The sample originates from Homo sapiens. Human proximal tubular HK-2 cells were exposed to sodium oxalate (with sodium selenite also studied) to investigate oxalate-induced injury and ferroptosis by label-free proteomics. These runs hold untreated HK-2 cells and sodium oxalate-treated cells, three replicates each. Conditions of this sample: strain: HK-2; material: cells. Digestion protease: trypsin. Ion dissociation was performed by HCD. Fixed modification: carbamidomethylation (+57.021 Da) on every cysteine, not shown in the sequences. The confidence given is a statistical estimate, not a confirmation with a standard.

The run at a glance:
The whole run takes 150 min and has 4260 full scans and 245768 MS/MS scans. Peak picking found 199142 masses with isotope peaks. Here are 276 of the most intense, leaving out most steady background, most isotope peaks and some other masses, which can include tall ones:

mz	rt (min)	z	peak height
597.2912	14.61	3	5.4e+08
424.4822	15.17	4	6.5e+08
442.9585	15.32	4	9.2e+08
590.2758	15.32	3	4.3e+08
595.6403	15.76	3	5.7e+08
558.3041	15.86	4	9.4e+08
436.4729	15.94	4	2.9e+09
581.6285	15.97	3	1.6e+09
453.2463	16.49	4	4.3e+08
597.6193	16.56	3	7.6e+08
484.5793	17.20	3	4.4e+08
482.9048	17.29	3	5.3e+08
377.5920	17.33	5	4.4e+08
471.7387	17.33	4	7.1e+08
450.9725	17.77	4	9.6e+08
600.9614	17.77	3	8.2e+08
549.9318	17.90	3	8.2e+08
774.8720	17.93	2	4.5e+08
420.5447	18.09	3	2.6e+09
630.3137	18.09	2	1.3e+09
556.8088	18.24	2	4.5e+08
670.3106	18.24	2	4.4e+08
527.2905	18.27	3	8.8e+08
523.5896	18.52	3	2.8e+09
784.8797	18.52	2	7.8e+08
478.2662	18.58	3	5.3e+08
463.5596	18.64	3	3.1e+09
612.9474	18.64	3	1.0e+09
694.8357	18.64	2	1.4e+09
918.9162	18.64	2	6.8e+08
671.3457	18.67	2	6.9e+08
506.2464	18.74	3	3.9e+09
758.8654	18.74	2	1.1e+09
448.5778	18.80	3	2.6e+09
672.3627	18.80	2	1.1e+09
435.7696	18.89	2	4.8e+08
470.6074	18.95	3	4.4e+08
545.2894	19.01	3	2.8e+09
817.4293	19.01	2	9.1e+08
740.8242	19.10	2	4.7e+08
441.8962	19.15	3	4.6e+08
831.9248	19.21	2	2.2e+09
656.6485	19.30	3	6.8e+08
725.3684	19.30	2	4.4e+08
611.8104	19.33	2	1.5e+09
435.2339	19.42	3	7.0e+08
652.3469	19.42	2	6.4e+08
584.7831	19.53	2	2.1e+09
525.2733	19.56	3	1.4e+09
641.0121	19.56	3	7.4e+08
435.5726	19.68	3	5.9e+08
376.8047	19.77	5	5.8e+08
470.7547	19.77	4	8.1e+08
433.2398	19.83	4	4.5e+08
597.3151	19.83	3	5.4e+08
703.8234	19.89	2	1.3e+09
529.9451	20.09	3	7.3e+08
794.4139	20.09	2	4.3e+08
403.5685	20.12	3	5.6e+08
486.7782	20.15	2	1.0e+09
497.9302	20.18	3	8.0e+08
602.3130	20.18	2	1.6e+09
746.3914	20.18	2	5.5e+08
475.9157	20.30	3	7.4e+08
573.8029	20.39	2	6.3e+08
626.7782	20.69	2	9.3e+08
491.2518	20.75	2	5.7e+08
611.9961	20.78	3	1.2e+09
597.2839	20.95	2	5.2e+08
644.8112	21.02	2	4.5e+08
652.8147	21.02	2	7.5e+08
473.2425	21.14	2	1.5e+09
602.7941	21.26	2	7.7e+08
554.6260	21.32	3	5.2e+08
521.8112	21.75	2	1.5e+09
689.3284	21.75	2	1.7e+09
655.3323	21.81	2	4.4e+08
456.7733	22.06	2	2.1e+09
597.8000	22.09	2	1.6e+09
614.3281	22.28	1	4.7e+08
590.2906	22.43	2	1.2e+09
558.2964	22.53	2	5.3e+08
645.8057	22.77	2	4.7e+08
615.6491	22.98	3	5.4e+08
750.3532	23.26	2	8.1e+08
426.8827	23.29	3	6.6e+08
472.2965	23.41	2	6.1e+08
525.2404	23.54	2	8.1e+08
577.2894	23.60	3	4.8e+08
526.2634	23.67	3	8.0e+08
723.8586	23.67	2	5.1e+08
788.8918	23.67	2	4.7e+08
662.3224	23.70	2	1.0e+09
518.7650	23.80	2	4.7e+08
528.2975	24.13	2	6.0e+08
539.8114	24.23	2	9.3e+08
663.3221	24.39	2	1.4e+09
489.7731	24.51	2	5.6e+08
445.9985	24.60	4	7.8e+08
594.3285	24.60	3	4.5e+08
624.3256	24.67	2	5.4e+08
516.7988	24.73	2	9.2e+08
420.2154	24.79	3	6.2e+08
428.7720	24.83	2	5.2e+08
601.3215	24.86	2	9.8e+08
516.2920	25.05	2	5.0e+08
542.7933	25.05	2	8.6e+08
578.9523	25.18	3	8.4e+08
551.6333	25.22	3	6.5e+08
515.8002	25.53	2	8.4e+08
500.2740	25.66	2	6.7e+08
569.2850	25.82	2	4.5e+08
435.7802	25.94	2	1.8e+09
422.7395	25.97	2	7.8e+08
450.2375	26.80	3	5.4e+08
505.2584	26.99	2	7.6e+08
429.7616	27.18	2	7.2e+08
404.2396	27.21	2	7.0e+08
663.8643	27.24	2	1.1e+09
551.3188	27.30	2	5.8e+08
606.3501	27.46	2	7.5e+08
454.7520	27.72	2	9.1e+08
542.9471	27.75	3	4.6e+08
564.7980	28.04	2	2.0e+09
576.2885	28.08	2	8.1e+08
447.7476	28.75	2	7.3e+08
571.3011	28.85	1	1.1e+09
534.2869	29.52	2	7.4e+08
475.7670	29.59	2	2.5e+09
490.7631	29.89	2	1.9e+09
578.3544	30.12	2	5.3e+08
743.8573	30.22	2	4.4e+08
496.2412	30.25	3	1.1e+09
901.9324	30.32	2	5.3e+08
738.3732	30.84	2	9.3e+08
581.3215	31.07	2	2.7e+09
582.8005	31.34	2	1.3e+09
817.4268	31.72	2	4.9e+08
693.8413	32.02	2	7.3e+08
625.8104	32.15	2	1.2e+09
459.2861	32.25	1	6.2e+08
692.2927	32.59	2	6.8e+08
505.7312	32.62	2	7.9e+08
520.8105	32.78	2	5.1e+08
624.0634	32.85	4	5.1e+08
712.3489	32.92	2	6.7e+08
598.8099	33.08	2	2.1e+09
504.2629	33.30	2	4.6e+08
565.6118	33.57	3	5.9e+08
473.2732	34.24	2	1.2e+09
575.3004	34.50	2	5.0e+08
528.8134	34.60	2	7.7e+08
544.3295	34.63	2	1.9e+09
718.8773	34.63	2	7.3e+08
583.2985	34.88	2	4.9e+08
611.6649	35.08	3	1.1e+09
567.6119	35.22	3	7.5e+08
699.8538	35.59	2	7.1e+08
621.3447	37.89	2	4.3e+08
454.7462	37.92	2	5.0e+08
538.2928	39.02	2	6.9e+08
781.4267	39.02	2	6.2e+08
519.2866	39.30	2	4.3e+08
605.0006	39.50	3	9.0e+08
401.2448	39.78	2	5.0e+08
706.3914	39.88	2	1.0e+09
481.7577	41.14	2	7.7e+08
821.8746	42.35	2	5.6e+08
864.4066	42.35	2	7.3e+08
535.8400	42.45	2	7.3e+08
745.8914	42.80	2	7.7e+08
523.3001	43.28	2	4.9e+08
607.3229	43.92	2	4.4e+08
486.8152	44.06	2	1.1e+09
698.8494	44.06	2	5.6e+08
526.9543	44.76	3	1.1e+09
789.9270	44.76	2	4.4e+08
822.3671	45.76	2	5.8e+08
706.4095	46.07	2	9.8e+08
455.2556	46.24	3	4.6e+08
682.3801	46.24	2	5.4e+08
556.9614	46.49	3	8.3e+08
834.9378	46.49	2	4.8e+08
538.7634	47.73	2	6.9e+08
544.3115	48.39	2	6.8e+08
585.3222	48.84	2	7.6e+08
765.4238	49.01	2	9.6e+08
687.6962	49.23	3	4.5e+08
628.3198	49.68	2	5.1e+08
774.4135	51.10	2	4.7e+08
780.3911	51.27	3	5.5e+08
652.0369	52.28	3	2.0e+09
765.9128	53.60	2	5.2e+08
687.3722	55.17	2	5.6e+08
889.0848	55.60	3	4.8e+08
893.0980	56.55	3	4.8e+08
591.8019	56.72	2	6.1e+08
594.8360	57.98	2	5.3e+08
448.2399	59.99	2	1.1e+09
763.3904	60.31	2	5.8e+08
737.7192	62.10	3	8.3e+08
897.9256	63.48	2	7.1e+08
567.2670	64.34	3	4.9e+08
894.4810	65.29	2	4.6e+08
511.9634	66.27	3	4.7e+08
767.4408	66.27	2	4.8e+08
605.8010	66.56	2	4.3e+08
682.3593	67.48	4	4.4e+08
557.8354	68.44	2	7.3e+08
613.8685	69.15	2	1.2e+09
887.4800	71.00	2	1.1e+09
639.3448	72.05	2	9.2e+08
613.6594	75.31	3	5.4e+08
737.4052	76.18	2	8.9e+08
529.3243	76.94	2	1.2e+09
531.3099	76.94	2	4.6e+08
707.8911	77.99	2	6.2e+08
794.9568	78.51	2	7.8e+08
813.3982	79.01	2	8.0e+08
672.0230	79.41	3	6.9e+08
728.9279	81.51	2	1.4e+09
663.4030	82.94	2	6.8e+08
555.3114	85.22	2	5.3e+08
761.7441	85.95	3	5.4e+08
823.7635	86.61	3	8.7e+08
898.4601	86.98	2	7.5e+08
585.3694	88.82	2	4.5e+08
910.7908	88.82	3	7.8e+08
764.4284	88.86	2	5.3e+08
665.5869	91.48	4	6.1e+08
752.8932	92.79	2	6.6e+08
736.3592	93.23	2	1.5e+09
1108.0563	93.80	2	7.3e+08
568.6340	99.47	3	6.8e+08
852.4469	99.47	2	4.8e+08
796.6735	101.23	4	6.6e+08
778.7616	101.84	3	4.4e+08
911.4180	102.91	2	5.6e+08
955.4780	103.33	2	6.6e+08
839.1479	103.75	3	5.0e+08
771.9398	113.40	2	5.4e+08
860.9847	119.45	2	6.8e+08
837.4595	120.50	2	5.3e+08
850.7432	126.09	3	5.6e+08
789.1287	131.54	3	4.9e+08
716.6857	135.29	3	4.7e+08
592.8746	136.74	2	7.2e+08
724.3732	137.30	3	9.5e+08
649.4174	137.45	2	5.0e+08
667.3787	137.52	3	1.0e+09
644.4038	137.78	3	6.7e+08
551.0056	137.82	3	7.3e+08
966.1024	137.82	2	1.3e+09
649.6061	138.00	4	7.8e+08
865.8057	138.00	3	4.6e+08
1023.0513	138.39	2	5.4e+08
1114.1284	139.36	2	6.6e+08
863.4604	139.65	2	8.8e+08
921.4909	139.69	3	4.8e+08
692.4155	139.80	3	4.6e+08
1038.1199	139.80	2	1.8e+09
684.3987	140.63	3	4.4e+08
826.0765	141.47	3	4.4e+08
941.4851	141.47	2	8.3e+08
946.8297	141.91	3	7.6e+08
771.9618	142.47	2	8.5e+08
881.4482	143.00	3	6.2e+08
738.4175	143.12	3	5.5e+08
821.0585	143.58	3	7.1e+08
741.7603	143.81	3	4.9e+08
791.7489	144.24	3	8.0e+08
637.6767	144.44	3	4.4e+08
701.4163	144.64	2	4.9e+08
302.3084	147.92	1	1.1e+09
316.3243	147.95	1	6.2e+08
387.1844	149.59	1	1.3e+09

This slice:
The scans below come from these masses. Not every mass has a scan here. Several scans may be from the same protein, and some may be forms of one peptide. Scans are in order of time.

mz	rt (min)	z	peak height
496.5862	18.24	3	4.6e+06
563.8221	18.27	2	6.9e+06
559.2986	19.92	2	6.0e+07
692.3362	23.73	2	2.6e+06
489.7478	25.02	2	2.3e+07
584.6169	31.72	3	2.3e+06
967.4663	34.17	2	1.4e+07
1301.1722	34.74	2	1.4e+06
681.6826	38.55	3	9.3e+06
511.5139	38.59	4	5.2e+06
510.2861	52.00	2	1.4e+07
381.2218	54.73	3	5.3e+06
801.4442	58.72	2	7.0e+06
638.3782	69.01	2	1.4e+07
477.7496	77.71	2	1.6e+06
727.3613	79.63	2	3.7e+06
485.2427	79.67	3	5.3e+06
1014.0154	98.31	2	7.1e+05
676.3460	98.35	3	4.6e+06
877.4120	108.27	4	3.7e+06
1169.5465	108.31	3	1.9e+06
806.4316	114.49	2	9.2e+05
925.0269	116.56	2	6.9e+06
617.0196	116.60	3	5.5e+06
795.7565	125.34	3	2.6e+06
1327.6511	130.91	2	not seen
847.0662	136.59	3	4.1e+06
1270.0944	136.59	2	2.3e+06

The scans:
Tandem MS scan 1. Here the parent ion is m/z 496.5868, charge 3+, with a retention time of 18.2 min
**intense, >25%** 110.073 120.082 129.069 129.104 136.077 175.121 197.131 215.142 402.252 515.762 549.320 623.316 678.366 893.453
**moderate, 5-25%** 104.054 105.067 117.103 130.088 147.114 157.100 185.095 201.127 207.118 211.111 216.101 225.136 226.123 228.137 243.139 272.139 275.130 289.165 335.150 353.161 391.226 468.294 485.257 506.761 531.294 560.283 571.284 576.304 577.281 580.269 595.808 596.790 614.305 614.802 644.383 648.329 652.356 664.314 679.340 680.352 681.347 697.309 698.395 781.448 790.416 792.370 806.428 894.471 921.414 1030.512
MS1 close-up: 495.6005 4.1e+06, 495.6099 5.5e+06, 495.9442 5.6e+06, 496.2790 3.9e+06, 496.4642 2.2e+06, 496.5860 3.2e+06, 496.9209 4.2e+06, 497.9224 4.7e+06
Candidates, best first: {"EISQHSQEFINR": "99%"}
From: tRNA methyltransferase 10 homolog C (TRMT10C, Q7L0Y3)
Annotation: 110.073 -> H immonium, 120.082 -> F immonium, 175.121 -> y1, 201.127 -> int(IS), 215.142 -> a2, 216.101 -> int(SQ), 228.137 -> int(IN), 243.139 -> b2, 272.139 -> y2-NH3, 289.165 -> y2, 335.150 -> int(SQH-H2O), 353.161 -> int(SQH), 402.252 -> y3, 506.761 -> y8-H2O^2, 515.762 -> y8^2, 549.320 -> y4, 571.284 -> y9-NH3^2, 577.281 -> b5-H2O, 614.305 -> y10-H2O^2, 614.802 -> y10-NH3^2, 623.316 -> y10^2, 664.314 -> b6-H2O, 678.366 -> y5, 792.370 -> b7-H2O, 806.428 -> y6, 893.453 -> y7, 921.414 -> b8-H2O, 1030.512 -> y8

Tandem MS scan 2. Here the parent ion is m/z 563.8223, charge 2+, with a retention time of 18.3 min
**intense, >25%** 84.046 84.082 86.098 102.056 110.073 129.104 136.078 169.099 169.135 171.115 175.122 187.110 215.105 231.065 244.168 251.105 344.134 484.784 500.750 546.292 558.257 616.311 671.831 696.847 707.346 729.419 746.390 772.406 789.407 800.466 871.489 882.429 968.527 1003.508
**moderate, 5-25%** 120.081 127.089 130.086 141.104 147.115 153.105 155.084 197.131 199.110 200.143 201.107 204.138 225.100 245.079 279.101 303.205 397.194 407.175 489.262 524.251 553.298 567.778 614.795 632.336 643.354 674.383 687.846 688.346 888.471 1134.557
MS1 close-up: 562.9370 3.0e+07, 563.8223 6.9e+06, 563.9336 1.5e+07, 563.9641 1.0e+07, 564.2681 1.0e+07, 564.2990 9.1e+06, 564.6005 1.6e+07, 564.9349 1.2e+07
Candidates, best first: {"TGPAAAQVQVGK": "90%"}
From: Treacle protein (TCOF1, Q13428)
Annotation: 84.046 -> Q-NH3 immonium, 84.082 -> K-NH3 immonium, 129.104 -> y1-H2O, 130.086 -> y1-NH3, 147.115 -> y1, 187.110 -> y2-NH3, 204.138 -> y2, 303.205 -> y3, 484.784 -> y10^2, 729.419 -> y7, 800.466 -> y8, 871.489 -> y9

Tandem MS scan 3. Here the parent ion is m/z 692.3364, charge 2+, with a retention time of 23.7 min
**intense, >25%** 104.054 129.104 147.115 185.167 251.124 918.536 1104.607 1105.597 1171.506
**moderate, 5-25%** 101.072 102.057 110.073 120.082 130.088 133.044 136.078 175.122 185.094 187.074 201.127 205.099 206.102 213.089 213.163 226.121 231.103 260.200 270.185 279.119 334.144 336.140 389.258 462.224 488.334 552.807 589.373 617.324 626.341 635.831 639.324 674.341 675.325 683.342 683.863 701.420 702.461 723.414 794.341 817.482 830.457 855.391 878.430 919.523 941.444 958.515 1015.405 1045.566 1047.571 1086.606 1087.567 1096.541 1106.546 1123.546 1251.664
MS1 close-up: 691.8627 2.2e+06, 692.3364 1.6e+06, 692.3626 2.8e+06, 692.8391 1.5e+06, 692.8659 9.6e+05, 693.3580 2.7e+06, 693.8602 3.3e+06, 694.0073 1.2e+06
Candidates, best first: {"LVGVCYTEDEAK": "80%", "other": "20%"}
From: Cytochrome c1, heme protein, mitochondrial (CYC1, P08574), if the peptide is right
Annotation: 102.057 -> E immonium, 129.104 -> y1-H2O, 130.088 -> y1-NH3, 133.044 -> C(cam) immonium, 136.078 -> Y immonium, 147.115 -> y1, 185.167 -> a2, 201.127 -> y2-NH3, 213.163 -> b2, 270.185 -> b3, 462.224 -> y4, 674.341 -> b6-H2O, 855.391 -> y7, 1015.405 -> y8, 1171.506 -> y10

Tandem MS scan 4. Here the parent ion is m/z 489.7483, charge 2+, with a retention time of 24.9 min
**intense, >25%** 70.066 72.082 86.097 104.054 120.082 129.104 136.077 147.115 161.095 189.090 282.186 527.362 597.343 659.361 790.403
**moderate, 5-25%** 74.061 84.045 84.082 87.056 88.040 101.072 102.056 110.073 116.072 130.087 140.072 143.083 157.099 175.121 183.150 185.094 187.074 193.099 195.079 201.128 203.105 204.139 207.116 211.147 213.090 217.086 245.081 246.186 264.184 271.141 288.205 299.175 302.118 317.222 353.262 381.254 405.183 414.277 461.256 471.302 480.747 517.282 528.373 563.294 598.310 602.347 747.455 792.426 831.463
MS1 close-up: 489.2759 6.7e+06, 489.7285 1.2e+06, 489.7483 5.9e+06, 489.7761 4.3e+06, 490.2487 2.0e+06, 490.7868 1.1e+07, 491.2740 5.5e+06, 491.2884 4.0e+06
Candidates, best first: {"STMGMGPLGK": "99%"}
From: Treacle protein (TCOF1, Q13428)
Annotation: 70.066 -> P immonium, 74.061 -> T immonium, 84.082 -> K-NH3 immonium, 86.097 -> L/I immonium, 104.054 -> M immonium, 129.104 -> y1-H2O, 130.087 -> y1-NH3, 147.115 -> y1, 161.095 -> a2, 189.090 -> b2, 204.139 -> y2, 302.118 -> b3-H2O, 317.222 -> y3, 414.277 -> y4, 471.302 -> y5, 480.747 -> precursor-H2O^2, 602.347 -> y6, 659.361 -> y7, 790.403 -> y8

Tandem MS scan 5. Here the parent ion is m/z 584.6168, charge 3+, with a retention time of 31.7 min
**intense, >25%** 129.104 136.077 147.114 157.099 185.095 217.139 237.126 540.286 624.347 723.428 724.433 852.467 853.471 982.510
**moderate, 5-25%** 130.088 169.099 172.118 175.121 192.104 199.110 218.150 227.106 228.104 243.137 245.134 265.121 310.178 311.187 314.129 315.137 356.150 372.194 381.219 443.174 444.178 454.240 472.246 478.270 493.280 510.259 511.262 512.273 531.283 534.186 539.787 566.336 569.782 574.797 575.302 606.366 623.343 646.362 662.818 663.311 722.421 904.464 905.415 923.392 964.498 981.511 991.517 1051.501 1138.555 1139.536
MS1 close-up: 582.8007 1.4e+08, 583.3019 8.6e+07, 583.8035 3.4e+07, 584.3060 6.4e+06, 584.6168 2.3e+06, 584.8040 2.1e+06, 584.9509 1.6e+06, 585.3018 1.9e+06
Candidates, best first: {"YTYSVSFEEDDKIR": "60%", "other": "40%"}
From: Transmembrane 9 superfamily member 2 (TM9SF2, Q99805), if the peptide is right
Annotation: 136.077 -> Y immonium, 175.121 -> y1, 237.126 -> a2, 265.121 -> b2, 569.782 -> y9^2, 646.362 -> y5, 662.818 -> y11^2, 904.464 -> y7, 1051.501 -> y8, 1138.555 -> y9

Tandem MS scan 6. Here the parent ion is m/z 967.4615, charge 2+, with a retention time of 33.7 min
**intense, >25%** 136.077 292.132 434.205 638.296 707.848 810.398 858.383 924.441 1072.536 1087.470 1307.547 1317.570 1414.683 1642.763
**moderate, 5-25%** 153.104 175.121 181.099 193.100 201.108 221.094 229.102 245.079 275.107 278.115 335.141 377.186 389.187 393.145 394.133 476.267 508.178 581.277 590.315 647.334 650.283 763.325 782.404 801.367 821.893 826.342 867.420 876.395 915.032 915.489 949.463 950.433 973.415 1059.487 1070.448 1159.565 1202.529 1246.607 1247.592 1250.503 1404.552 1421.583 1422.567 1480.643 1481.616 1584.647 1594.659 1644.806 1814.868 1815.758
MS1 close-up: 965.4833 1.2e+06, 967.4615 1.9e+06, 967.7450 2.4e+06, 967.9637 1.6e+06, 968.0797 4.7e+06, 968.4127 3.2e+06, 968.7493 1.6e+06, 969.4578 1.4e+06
Candidates, best first: {"YQPMPASSPVICAGGQDR": "99%"}
From: Poly(rC)-binding protein 1 (PCBP1, Q15365)
Annotation: 136.077 -> Y immonium, 175.121 -> y1, 275.107 -> b2-NH3, 292.132 -> b2, 389.187 -> b3, 707.848 -> y14^2, 763.325 -> y7, 821.893 -> y16^2, 858.383 -> y8-H2O, 876.395 -> y8, 1072.536 -> y10, 1159.565 -> y11, 1246.607 -> y12, 1414.683 -> y14, 1642.763 -> y16

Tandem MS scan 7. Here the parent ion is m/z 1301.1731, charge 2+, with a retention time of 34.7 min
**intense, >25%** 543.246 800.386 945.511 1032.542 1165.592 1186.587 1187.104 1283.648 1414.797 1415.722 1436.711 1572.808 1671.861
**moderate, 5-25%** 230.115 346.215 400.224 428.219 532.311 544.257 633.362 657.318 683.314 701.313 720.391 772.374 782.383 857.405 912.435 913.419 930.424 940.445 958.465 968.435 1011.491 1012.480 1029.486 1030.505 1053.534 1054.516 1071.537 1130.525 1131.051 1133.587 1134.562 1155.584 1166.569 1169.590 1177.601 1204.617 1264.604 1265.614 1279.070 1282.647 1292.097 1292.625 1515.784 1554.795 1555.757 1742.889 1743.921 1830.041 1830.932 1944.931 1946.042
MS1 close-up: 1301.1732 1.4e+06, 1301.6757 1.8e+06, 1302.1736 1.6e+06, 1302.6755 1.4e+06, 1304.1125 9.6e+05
Candidates, best first: {"TQPSSGVDSAVGTLPATSPQSTSVQAK": "90%"}
From: Treacle protein (TCOF1, Q13428)
Annotation: 230.115 -> b2, 428.219 -> int(PSSGV), 532.311 -> y5, 543.246 -> int(PSSGVD), 633.362 -> y6, 657.318 -> b7, 720.391 -> y7, 930.424 -> b10, 945.511 -> y9, 1011.491 -> b11-H2O, 1029.486 -> b11, 1032.542 -> y10, 1133.587 -> y11, 1177.601 -> y25-H2O^2, 1186.587 -> y25^2, 1204.617 -> y12, 1282.647 -> b14-H2O, 1283.648 -> y13-H2O, 1292.625 -> precursor-NH3^2, 1515.784 -> y15, 1554.795 -> y16-H2O, 1572.808 -> y16, 1671.861 -> y17

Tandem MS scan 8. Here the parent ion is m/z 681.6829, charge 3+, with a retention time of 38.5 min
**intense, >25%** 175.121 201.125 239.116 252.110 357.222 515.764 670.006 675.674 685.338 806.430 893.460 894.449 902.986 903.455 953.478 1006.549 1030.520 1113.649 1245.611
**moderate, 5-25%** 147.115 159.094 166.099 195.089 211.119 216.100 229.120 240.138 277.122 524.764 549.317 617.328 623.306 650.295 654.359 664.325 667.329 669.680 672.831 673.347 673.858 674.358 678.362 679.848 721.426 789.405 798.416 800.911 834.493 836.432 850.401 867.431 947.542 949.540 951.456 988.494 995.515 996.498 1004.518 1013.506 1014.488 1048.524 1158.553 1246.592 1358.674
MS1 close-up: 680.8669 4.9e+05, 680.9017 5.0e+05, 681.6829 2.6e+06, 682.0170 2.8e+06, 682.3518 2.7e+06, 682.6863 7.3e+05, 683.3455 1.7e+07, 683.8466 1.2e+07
Relative to scan 1, the neutral mass is about 555.29 Da heavier. The peaks in common include that scan's y1, y4, y5, y6, y7, y8, y8^2 and y10^2. Shifted by that mass: scan 1's b2 to 798.416 (b7 here).
Candidates, best first: {"HTGFLEISQHSQEFINR": "99%"}
From: tRNA methyltransferase 10 homolog C (TRMT10C, Q7L0Y3)
Annotation: 175.121 -> y1, 201.125 -> int(IS), 211.119 -> a2, 216.100 -> int(SQ), 239.116 -> b2, 277.122 -> int(EF), 515.764 -> y8^2, 549.317 -> y4, 623.306 -> y10^2, 667.329 -> b6-H2O, 675.674 -> precursor-H2O^3, 678.362 -> y5, 679.848 -> y11^2, 685.338 -> b6, 789.405 -> y6-NH3, 798.416 -> b7, 800.911 -> y13^2, 806.430 -> y6, 867.431 -> b8-H2O, 893.460 -> y7, 894.449 -> y15-NH3^2, 953.478 -> y16^2, 995.515 -> b9-H2O, 996.498 -> b9-NH3, 1013.506 -> b9, 1030.520 -> y8, 1158.553 -> y9, 1245.611 -> y10, 1358.674 -> y11

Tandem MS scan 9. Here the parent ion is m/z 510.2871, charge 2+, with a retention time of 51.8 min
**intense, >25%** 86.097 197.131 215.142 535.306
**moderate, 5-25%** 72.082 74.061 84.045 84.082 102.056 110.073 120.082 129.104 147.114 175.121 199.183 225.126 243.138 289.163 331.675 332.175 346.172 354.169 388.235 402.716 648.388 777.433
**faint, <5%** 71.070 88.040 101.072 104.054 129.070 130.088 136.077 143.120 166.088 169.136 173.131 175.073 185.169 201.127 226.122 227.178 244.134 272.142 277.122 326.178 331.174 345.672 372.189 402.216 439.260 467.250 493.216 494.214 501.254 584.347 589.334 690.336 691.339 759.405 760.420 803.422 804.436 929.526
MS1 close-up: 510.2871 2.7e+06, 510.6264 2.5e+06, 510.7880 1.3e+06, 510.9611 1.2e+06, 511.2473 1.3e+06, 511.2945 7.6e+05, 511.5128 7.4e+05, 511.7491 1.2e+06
Candidates, best first: {"EIELFVNR": "99%"}
From: Transmembrane 9 superfamily member 2 (TM9SF2, Q99805)
Annotation: 72.082 -> V immonium, 84.045 -> E-H2O immonium, 86.097 -> L/I immonium, 102.056 -> a1, 120.082 -> F immonium, 175.121 -> y1, 215.142 -> a2, 225.126 -> b2-H2O, 243.138 -> b2, 272.142 -> y2-NH3, 289.163 -> y2, 354.169 -> b3-H2O, 388.235 -> y3, 467.250 -> b4-H2O, 535.306 -> y4, 648.388 -> y5, 777.433 -> y6

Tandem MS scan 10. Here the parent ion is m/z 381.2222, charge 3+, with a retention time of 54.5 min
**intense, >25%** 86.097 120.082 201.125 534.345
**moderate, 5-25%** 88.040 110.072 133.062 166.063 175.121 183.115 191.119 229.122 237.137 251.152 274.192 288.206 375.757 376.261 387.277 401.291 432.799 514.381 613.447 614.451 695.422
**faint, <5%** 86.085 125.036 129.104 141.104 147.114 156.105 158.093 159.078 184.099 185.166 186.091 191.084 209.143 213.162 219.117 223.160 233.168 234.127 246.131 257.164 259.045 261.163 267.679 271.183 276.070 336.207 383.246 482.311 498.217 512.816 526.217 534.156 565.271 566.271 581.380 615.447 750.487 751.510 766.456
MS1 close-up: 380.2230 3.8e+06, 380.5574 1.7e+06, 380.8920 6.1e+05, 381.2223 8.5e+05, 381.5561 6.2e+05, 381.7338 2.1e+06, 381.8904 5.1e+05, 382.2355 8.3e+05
Candidates, best first: {"DLFANVVHVK": "85%", "other": "15%"}
From: Isocitrate dehydrogenase [NAD] subunit beta, mitochondrial (IDH3B, O43837)
Annotation: 86.097 -> L/I immonium, 88.040 -> a1, 110.072 -> H immonium, 120.082 -> F immonium, 129.104 -> y1-H2O, 147.114 -> y1, 201.125 -> a2, 229.122 -> b2, 233.168 -> int(LF-CO), 237.137 -> int(VH), 261.163 -> int(LF), 336.207 -> int(VVH), 383.246 -> y3, 482.311 -> y4, 581.380 -> y5, 695.422 -> y6, 766.456 -> y7

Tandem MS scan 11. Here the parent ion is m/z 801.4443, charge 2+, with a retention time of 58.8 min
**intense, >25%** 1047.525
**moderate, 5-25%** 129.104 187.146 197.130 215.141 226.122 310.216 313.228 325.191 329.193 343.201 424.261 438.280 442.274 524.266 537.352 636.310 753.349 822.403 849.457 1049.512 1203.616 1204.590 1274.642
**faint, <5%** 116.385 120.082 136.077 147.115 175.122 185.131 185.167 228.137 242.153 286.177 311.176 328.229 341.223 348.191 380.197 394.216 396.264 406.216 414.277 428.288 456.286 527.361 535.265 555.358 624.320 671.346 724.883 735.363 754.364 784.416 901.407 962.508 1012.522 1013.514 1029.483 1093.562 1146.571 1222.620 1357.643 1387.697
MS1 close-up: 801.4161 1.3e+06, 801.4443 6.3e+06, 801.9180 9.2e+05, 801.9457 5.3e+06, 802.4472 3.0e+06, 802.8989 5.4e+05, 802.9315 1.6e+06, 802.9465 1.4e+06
Candidates, best first: {"ITIAGVPQSVTECVK": "99%"}
From: Poly(rC)-binding protein 1 (PCBP1, Q15365)
Annotation: 129.104 -> y1-H2O, 147.115 -> y1, 185.131 -> int(IA), 187.146 -> a2, 197.130 -> b2-H2O, 215.141 -> b2, 226.122 -> int(PQ), 228.137 -> int(AGV), 242.153 -> int(IAG), 286.177 -> int(TIA), 310.216 -> b3-H2O, 325.191 -> int(VPQ), 328.229 -> b3, 341.223 -> int(IAGV), 343.201 -> int(TIAG), 406.216 -> y3, 428.288 -> a5, 438.280 -> b5-H2O, 456.286 -> b5, 524.266 -> y9^2, 527.361 -> a6, 535.265 -> y4, 537.352 -> b6-H2O, 555.358 -> b6, 636.310 -> y5, 735.363 -> y6, 822.403 -> y7, 1047.525 -> y9, 1146.571 -> y10, 1203.616 -> y11, 1274.642 -> y12

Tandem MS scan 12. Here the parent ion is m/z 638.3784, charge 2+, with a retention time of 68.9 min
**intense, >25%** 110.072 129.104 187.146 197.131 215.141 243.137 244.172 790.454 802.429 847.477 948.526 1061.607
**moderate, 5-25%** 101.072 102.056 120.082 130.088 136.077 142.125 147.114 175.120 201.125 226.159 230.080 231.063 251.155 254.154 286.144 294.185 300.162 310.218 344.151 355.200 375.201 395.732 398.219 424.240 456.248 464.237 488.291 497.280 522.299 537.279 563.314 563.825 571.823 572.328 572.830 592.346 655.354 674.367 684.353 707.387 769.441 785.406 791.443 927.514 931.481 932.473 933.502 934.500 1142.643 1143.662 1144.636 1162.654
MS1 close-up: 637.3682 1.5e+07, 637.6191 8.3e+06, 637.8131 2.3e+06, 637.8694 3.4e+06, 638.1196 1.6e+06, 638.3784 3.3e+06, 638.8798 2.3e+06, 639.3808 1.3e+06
Candidates, best first: {"ITLTGPTNAIFK": "99%"}
From: Poly(rC)-binding protein 1 (PCBP1, Q15365)
Annotation: 120.082 -> F immonium, 129.104 -> y1-H2O, 130.088 -> y1-NH3, 147.114 -> y1, 187.146 -> a2, 197.131 -> b2-H2O, 215.141 -> b2, 294.185 -> y2, 310.218 -> b3-H2O, 395.732 -> y7^2, 424.240 -> y8^2, 497.280 -> int(PTNAI), 522.299 -> y10-H2O^2, 572.830 -> y11-H2O^2, 592.346 -> y5, 790.454 -> y7, 847.477 -> y8, 948.526 -> y9, 1061.607 -> y10, 1144.636 -> y11-H2O, 1162.654 -> y11

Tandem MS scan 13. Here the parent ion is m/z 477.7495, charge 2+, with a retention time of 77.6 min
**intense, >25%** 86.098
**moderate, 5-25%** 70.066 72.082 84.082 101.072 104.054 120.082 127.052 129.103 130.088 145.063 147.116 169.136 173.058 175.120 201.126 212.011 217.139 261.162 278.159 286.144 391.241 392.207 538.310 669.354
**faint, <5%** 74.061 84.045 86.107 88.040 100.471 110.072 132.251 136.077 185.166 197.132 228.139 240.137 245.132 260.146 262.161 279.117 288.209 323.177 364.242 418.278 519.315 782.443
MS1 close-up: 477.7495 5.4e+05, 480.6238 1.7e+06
Candidates, best first: {"GDLMFLMK": "99%"}
From: Chromobox protein homolog 5 (CBX5, P45973)
Annotation: 84.082 -> K-NH3 immonium, 86.098 -> L/I immonium, 88.040 -> D immonium, 104.054 -> M immonium, 120.082 -> F immonium, 129.103 -> y1-H2O, 130.088 -> y1-NH3, 145.063 -> a2, 147.116 -> y1, 173.058 -> b2, 260.146 -> y2-H2O, 261.162 -> int(FL), 278.159 -> y2, 286.144 -> b3, 391.241 -> y3, 392.207 -> int(LMF), 538.310 -> y4, 669.354 -> y5, 782.443 -> y6

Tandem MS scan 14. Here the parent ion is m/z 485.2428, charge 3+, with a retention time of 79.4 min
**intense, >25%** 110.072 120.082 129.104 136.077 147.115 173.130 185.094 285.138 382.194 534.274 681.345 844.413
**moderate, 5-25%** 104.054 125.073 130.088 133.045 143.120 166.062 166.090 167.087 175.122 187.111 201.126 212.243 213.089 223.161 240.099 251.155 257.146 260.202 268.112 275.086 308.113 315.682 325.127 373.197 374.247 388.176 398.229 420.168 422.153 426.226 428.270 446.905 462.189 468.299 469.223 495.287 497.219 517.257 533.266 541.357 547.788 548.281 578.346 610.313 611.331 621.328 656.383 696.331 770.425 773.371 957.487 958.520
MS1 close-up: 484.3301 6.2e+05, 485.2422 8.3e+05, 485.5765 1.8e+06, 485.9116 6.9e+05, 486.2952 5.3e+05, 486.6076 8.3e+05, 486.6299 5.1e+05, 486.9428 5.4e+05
Candidates, best first: {"DPFHIYFCNLK": "99%"}
From: tRNA methyltransferase 10 homolog C (TRMT10C, Q7L0Y3)
Annotation: 110.072 -> H immonium, 120.082 -> F immonium, 129.104 -> y1-H2O, 130.088 -> y1-NH3, 133.045 -> C(cam) immonium, 136.077 -> Y immonium, 147.115 -> y1, 185.094 -> a2, 213.089 -> b2, 251.155 -> int(HI), 260.202 -> y2, 275.086 -> int(CN), 285.138 -> int(FH), 374.247 -> y3, 382.194 -> int(PFH), 422.153 -> int(FCN), 469.223 -> a4, 497.219 -> b4, 534.274 -> y4, 547.788 -> y8^2, 681.345 -> y5, 773.371 -> b6, 844.413 -> y6, 957.487 -> y7

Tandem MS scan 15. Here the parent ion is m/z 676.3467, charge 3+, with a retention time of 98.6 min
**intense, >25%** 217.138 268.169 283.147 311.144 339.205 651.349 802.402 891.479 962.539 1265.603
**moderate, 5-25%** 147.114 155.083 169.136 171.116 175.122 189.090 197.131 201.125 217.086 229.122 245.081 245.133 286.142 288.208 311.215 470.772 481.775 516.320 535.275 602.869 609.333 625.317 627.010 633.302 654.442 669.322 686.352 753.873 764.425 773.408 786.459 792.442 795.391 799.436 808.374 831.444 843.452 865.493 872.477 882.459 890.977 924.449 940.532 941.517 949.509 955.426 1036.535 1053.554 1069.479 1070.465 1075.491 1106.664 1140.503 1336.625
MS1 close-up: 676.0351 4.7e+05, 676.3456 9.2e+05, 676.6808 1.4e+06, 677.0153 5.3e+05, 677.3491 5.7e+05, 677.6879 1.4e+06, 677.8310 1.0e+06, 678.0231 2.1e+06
Candidates, best first: {"FYLPGLAPVNFCDEEKK": "99%"}
From: Transmembrane 9 superfamily member 2 (TM9SF2, Q99805)
Annotation: 147.114 -> y1, 268.169 -> int(LPG), 283.147 -> a2, 311.144 -> b2, 339.205 -> int(PGLA), 633.302 -> y10^2, 753.873 -> y13^2, 802.402 -> y14^2, 808.374 -> y6, 940.532 -> b9-H2O, 955.426 -> y7, 1069.479 -> y8, 1265.603 -> y10, 1336.625 -> y11

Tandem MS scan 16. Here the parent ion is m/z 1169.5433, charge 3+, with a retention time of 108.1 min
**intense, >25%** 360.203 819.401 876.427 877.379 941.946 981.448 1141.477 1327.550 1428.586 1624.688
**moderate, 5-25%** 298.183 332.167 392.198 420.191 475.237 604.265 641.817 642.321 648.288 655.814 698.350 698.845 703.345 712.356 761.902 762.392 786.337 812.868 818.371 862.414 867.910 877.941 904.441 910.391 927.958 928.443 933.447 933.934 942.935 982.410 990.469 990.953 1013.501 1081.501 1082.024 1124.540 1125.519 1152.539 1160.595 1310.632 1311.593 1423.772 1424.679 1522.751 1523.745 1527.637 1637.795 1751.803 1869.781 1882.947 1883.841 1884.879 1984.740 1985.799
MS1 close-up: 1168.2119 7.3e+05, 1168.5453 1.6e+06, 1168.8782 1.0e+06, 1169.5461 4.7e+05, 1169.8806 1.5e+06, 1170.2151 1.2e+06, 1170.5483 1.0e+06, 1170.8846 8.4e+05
Candidates, best first: {"SMLLNYQHHWIVDNMPVTWCYDVEDGQR": "99%"}
From: Transmembrane 9 superfamily member 2 (TM9SF2, Q99805)
Annotation: 332.167 -> b3, 360.203 -> y3, 475.237 -> y4, 604.265 -> y5, 655.814 -> b10^2, 703.345 -> y6, 712.356 -> b11^2, 761.902 -> b12^2, 812.868 -> y13^2, 818.371 -> y7, 819.401 -> b13^2, 867.910 -> b14-NH3^2, 876.427 -> b14^2, 933.447 -> b15-NH3^2, 941.946 -> b15^2, 981.448 -> b16-H2O^2, 990.469 -> b16^2, 1081.501 -> b18-H2O^2, 1082.024 -> b18-NH3^2, 1124.540 -> b9, 1141.477 -> y9, 1310.632 -> b10, 1327.550 -> y10, 1428.586 -> y11, 1522.751 -> b12, 1523.745 -> b12 M+1, 1527.637 -> y12, 1624.688 -> y13, 1637.795 -> b13, 1751.803 -> b14, 1869.781 -> y15

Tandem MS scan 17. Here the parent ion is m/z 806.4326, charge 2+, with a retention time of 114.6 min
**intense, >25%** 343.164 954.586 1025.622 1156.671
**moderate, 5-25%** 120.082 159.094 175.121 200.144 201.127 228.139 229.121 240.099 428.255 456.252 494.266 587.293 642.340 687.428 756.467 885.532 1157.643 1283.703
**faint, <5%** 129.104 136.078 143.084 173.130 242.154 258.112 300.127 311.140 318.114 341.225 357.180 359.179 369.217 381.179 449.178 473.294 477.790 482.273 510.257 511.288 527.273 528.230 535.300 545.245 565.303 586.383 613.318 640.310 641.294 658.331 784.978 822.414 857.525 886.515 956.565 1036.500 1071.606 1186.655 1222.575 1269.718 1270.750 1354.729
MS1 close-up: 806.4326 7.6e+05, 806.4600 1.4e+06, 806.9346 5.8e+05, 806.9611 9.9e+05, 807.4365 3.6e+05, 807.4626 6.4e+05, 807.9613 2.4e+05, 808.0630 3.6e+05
Candidates, best first: {"EQAPDSVEGLLNALR": "99%"}
From: CYFIP-related Rac1 interactor A (CYRIA, Q9H0Q0)
Annotation: 175.121 -> y1, 240.099 -> b2-H2O, 258.112 -> b2, 311.140 -> b3-H2O, 456.252 -> y4-NH3, 473.294 -> y4, 642.340 -> y12^2, 756.467 -> y7, 885.532 -> y8, 1071.606 -> y10, 1186.655 -> y11, 1283.703 -> y12, 1354.729 -> y13
Likely interfering peptide: DLNLMAPGLTIQAVR (2+, m/z 806.46): 229.121 -> b2, 343.164 -> b3, 587.293 -> b5, 658.331 -> b6, 857.525 -> y8, 954.586 -> y9, 1025.622 -> y10

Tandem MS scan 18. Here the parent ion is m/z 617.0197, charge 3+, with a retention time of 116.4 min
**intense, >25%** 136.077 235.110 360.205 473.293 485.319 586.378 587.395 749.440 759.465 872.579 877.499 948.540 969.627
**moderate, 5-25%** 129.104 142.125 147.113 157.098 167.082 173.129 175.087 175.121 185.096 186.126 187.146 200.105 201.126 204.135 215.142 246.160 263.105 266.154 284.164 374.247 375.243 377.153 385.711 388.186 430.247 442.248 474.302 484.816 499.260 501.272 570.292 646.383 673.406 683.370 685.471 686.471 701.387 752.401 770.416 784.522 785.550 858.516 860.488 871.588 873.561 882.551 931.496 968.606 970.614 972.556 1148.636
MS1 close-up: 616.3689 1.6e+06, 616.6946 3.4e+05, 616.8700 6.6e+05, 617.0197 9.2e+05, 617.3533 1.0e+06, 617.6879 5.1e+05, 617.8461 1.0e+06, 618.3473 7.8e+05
Candidates, best first: {"ITGSAASISLAQYLINAR": "99%"}
From: Poly(rC)-binding protein 1 (PCBP1, Q15365)
Annotation: 136.077 -> Y immonium, 175.121 -> y1, 187.146 -> a2, 215.142 -> b2, 246.160 -> y2, 360.205 -> y3, 473.293 -> y4, 501.272 -> b6, 570.292 -> b7-H2O, 586.378 -> y5, 683.370 -> b8-H2O, 701.387 -> b8, 749.440 -> y6, 770.416 -> b9-H2O, 860.488 -> y7-NH3, 877.499 -> y7, 931.496 -> y8-NH3, 948.540 -> y8, 972.556 -> b11

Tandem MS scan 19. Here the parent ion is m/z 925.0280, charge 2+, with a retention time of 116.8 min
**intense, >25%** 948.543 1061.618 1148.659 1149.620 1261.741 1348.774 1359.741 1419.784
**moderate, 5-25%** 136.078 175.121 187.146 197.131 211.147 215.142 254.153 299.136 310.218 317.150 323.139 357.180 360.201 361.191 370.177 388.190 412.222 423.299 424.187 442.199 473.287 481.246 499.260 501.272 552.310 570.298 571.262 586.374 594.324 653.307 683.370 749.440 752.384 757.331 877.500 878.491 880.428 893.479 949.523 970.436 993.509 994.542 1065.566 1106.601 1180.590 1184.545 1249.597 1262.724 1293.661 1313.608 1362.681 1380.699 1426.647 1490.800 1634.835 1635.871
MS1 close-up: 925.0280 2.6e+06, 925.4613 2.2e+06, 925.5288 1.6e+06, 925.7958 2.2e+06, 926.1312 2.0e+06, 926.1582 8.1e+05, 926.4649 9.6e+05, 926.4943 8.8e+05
The same neutral mass as scan 18, at another charge and at about the same time. Recurring here: that scan's b6, y1, y3, y4, y5, y6, y7 and y8.
Candidates, best first: {"ITGSAASISLAQYLINAR": "99%"}
From: Poly(rC)-binding protein 1 (PCBP1, Q15365)
Annotation: 136.078 -> Y immonium, 175.121 -> y1, 187.146 -> a2, 197.131 -> b2-H2O, 215.142 -> b2, 254.153 -> b3-H2O, 317.150 -> int(TGSA), 360.201 -> y3, 412.222 -> b5-H2O, 473.287 -> y4, 501.272 -> b6, 570.298 -> b7-H2O, 586.374 -> y5, 749.440 -> y6, 877.500 -> y7, 948.543 -> y8, 1061.618 -> y9, 1148.659 -> y10, 1261.741 -> y11, 1348.774 -> y12, 1359.741 -> b14-NH3

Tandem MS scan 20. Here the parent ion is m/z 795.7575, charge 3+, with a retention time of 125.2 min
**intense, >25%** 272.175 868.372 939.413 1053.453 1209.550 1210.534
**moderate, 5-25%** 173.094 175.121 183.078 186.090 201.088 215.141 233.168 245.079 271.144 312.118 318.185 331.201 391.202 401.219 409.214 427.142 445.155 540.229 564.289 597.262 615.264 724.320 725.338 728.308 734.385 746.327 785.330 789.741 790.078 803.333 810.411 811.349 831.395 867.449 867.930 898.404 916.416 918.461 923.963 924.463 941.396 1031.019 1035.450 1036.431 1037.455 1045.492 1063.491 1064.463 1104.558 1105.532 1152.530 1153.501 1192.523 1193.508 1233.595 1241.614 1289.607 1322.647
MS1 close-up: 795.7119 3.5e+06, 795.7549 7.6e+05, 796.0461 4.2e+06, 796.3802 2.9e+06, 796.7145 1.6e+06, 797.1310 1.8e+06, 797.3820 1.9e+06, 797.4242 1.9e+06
Candidates, best first: {"QPVTLLDIYTHWQQTSELGR": "60%", "other": "40%"}
From: Treacle protein (TCOF1, Q13428), if the peptide is right
Annotation: 175.121 -> y1, 409.214 -> b4-NH3, 734.385 -> b12^2, 789.741 -> precursor-H2O^3, 790.078 -> precursor-NH3^3, 918.461 -> y8, 923.963 -> y15^2, 924.463 -> y15^2 M+1, 1031.019 -> y17^2, 1104.558 -> y9, 1241.614 -> y10

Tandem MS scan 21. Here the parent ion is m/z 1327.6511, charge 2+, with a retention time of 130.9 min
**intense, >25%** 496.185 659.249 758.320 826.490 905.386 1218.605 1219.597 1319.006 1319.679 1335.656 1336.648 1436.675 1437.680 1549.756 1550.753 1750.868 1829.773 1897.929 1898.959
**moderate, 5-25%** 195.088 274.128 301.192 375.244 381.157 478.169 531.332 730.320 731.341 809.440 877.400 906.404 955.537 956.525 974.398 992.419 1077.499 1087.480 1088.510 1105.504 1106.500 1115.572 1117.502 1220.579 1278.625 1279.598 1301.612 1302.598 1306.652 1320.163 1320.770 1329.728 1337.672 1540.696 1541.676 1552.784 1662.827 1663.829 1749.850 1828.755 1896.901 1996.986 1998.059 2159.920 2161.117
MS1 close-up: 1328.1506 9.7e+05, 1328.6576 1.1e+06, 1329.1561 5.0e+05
Candidates, best first: {"HGGEDYVFSLLTGYCEPPTGVSLR": "99%"}
From: Cytochrome c1, heme protein, mitochondrial (CYC1, P08574)
Annotation: 195.088 -> b2, 375.244 -> y3, 381.157 -> b4, 478.169 -> b5-H2O, 496.185 -> b5, 531.332 -> y5, 659.249 -> b6, 730.320 -> a7, 758.320 -> b7, 809.440 -> y8-NH3, 826.490 -> y8, 905.386 -> b8, 955.537 -> y9, 974.398 -> b9-H2O, 992.419 -> b9, 1087.480 -> b10-H2O, 1105.504 -> b10, 1106.500 -> b10 M+1, 1115.572 -> y10, 1218.605 -> b11, 1219.597 -> b11 M+1, 1278.625 -> y11, 1301.612 -> b12-H2O, 1335.656 -> y12, 1336.648 -> y12 M+1, 1436.675 -> y13, 1437.680 -> y13 M+1, 1549.756 -> y14, 1550.753 -> y14 M+1, 1662.827 -> y15, 1749.850 -> y16, 1828.755 -> b16

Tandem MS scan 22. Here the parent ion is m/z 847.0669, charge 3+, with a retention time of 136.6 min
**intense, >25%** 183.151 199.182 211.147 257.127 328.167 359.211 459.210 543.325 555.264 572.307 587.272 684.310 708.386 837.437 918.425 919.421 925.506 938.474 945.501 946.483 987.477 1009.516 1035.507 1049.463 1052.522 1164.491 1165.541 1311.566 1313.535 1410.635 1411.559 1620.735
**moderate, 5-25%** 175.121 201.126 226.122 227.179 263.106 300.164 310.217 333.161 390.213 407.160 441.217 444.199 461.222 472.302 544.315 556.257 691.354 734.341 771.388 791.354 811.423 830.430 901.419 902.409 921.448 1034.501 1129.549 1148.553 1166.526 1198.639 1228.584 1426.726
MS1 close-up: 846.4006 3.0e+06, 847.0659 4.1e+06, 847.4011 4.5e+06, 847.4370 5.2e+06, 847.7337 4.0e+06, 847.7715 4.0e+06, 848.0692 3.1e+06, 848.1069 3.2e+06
Candidates, best first: {"GAQAMQFGQPLVFDMAYENYMK": "99%"}
From: tRNA methyltransferase 10 homolog C (TRMT10C, Q7L0Y3)
Annotation: 257.127 -> b3, 310.217 -> int(PLV), 328.167 -> b4, 333.161 -> int(QFG), 407.160 -> int(YEN), 441.217 -> y3, 459.210 -> b5, 461.222 -> int(QFGQ), 555.264 -> y4, 587.272 -> b6, 684.310 -> y5, 734.341 -> b7, 791.354 -> b8, 901.419 -> b9-H2O, 902.409 -> b9-NH3, 918.425 -> y7, 919.421 -> b9, 1049.463 -> y8, 1129.549 -> b11, 1164.491 -> y9, 1311.566 -> y10, 1410.635 -> y11, 1620.735 -> y13

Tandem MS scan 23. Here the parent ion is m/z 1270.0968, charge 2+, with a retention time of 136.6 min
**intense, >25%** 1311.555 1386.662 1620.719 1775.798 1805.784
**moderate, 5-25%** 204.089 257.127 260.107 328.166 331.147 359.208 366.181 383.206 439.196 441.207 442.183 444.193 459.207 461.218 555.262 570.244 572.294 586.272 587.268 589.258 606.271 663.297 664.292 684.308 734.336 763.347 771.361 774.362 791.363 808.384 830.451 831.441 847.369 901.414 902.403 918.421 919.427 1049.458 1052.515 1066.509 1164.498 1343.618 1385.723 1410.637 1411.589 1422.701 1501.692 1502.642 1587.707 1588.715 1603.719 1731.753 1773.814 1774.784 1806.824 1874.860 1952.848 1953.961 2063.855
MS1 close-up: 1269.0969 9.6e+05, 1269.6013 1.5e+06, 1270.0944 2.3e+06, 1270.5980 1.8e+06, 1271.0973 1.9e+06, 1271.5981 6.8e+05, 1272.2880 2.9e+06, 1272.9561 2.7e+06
The same neutral mass as scan 22, in a different charge state and at about the same time. Recurring here: scan 22's b9, y4, y5, y7, y8, y9, y10 and y11.
Candidates, best first: {"GAQAMQFGQPLVFDMAYENYMK": "99%"}
From: tRNA methyltransferase 10 homolog C (TRMT10C, Q7L0Y3)
Annotation: 257.127 -> b3, 260.107 -> int(MQ), 328.166 -> b4, 331.147 -> int(QAM), 442.183 -> b5-NH3, 459.207 -> b5, 461.218 -> int(QFGQ), 555.262 -> y4, 570.244 -> b6-NH3, 587.268 -> b6, 684.308 -> y5, 734.336 -> b7, 791.363 -> b8, 847.369 -> y6, 901.414 -> b9-H2O, 902.403 -> b9-NH3, 918.421 -> y7, 919.427 -> b9, 1049.458 -> y8, 1164.498 -> y9, 1311.555 -> y10, 1410.637 -> y11, 1603.719 -> y13-NH3

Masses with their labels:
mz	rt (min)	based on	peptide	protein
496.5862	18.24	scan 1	EISQHSQEFINR	TRMT10C
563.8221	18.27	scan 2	TGPAAAQVQVGK	TCOF1
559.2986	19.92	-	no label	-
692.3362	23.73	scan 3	LVGVCYTEDEAK (uncertain)	CYC1, if the peptide is right
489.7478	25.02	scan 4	STMGMGPLGK	TCOF1
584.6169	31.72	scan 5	YTYSVSFEEDDKIR (uncertain)	TM9SF2, if the peptide is right
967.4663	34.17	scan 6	YQPMPASSPVICAGGQDR	PCBP1
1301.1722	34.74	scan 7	TQPSSGVDSAVGTLPATSPQSTSVQAK	TCOF1
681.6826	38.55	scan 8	HTGFLEISQHSQEFINR	TRMT10C
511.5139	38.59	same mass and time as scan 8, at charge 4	HTGFLEISQHSQEFINR	TRMT10C
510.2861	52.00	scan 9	EIELFVNR	TM9SF2
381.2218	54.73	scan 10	DLFANVVHVK	IDH3B
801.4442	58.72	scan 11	ITIAGVPQSVTECVK	PCBP1
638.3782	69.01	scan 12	ITLTGPTNAIFK	PCBP1
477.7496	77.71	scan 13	GDLMFLMK	CBX5
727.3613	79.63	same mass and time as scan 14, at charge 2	DPFHIYFCNLK	TRMT10C
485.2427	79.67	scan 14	DPFHIYFCNLK	TRMT10C
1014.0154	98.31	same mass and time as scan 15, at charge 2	FYLPGLAPVNFCDEEKK	TM9SF2
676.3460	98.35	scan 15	FYLPGLAPVNFCDEEKK	TM9SF2
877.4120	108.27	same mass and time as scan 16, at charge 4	SMLLNYQHHWIVDNMPVTWCYDVEDGQR	TM9SF2
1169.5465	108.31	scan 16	SMLLNYQHHWIVDNMPVTWCYDVEDGQR	TM9SF2
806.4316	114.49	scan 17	EQAPDSVEGLLNALR	CYRIA
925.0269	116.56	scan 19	ITGSAASISLAQYLINAR	PCBP1
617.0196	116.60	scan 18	ITGSAASISLAQYLINAR	PCBP1
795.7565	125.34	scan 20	QPVTLLDIYTHWQQTSELGR (uncertain)	TCOF1, if the peptide is right
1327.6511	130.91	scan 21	HGGEDYVFSLLTGYCEPPTGVSLR	CYC1
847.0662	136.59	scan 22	GAQAMQFGQPLVFDMAYENYMK	TRMT10C
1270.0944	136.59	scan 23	GAQAMQFGQPLVFDMAYENYMK	TRMT10C

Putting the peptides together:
- Scans 1, 8, 14, 22 and 23: 4 peptides of tRNA methyltransferase 10 homolog C (TRMT10C, Q7L0Y3). These scans cover residues 195-216, 239-249 and 381-397 of its 403 residues.
- Scans 2, 4 and 7: 3 peptides of Treacle protein (TCOF1, Q13428). These scans cover residues 459-470, 510-519 and 1094-1120 of its 1488 residues. Scan 20 may belong here too.
- Scans 6, 11, 12, 18 and 19: 4 peptides of Poly(rC)-binding protein 1 (PCBP1, Q15365). These scans cover residues 59-70, 146-160, 183-200 and 329-346 of its 356 residues.
- Scans 9, 15 and 16: 3 peptides of Transmembrane 9 superfamily member 2 (TM9SF2, Q99805). These scans cover residues 36-52, 59-66 and 145-172 of its 663 residues. Scan 5 may belong here too.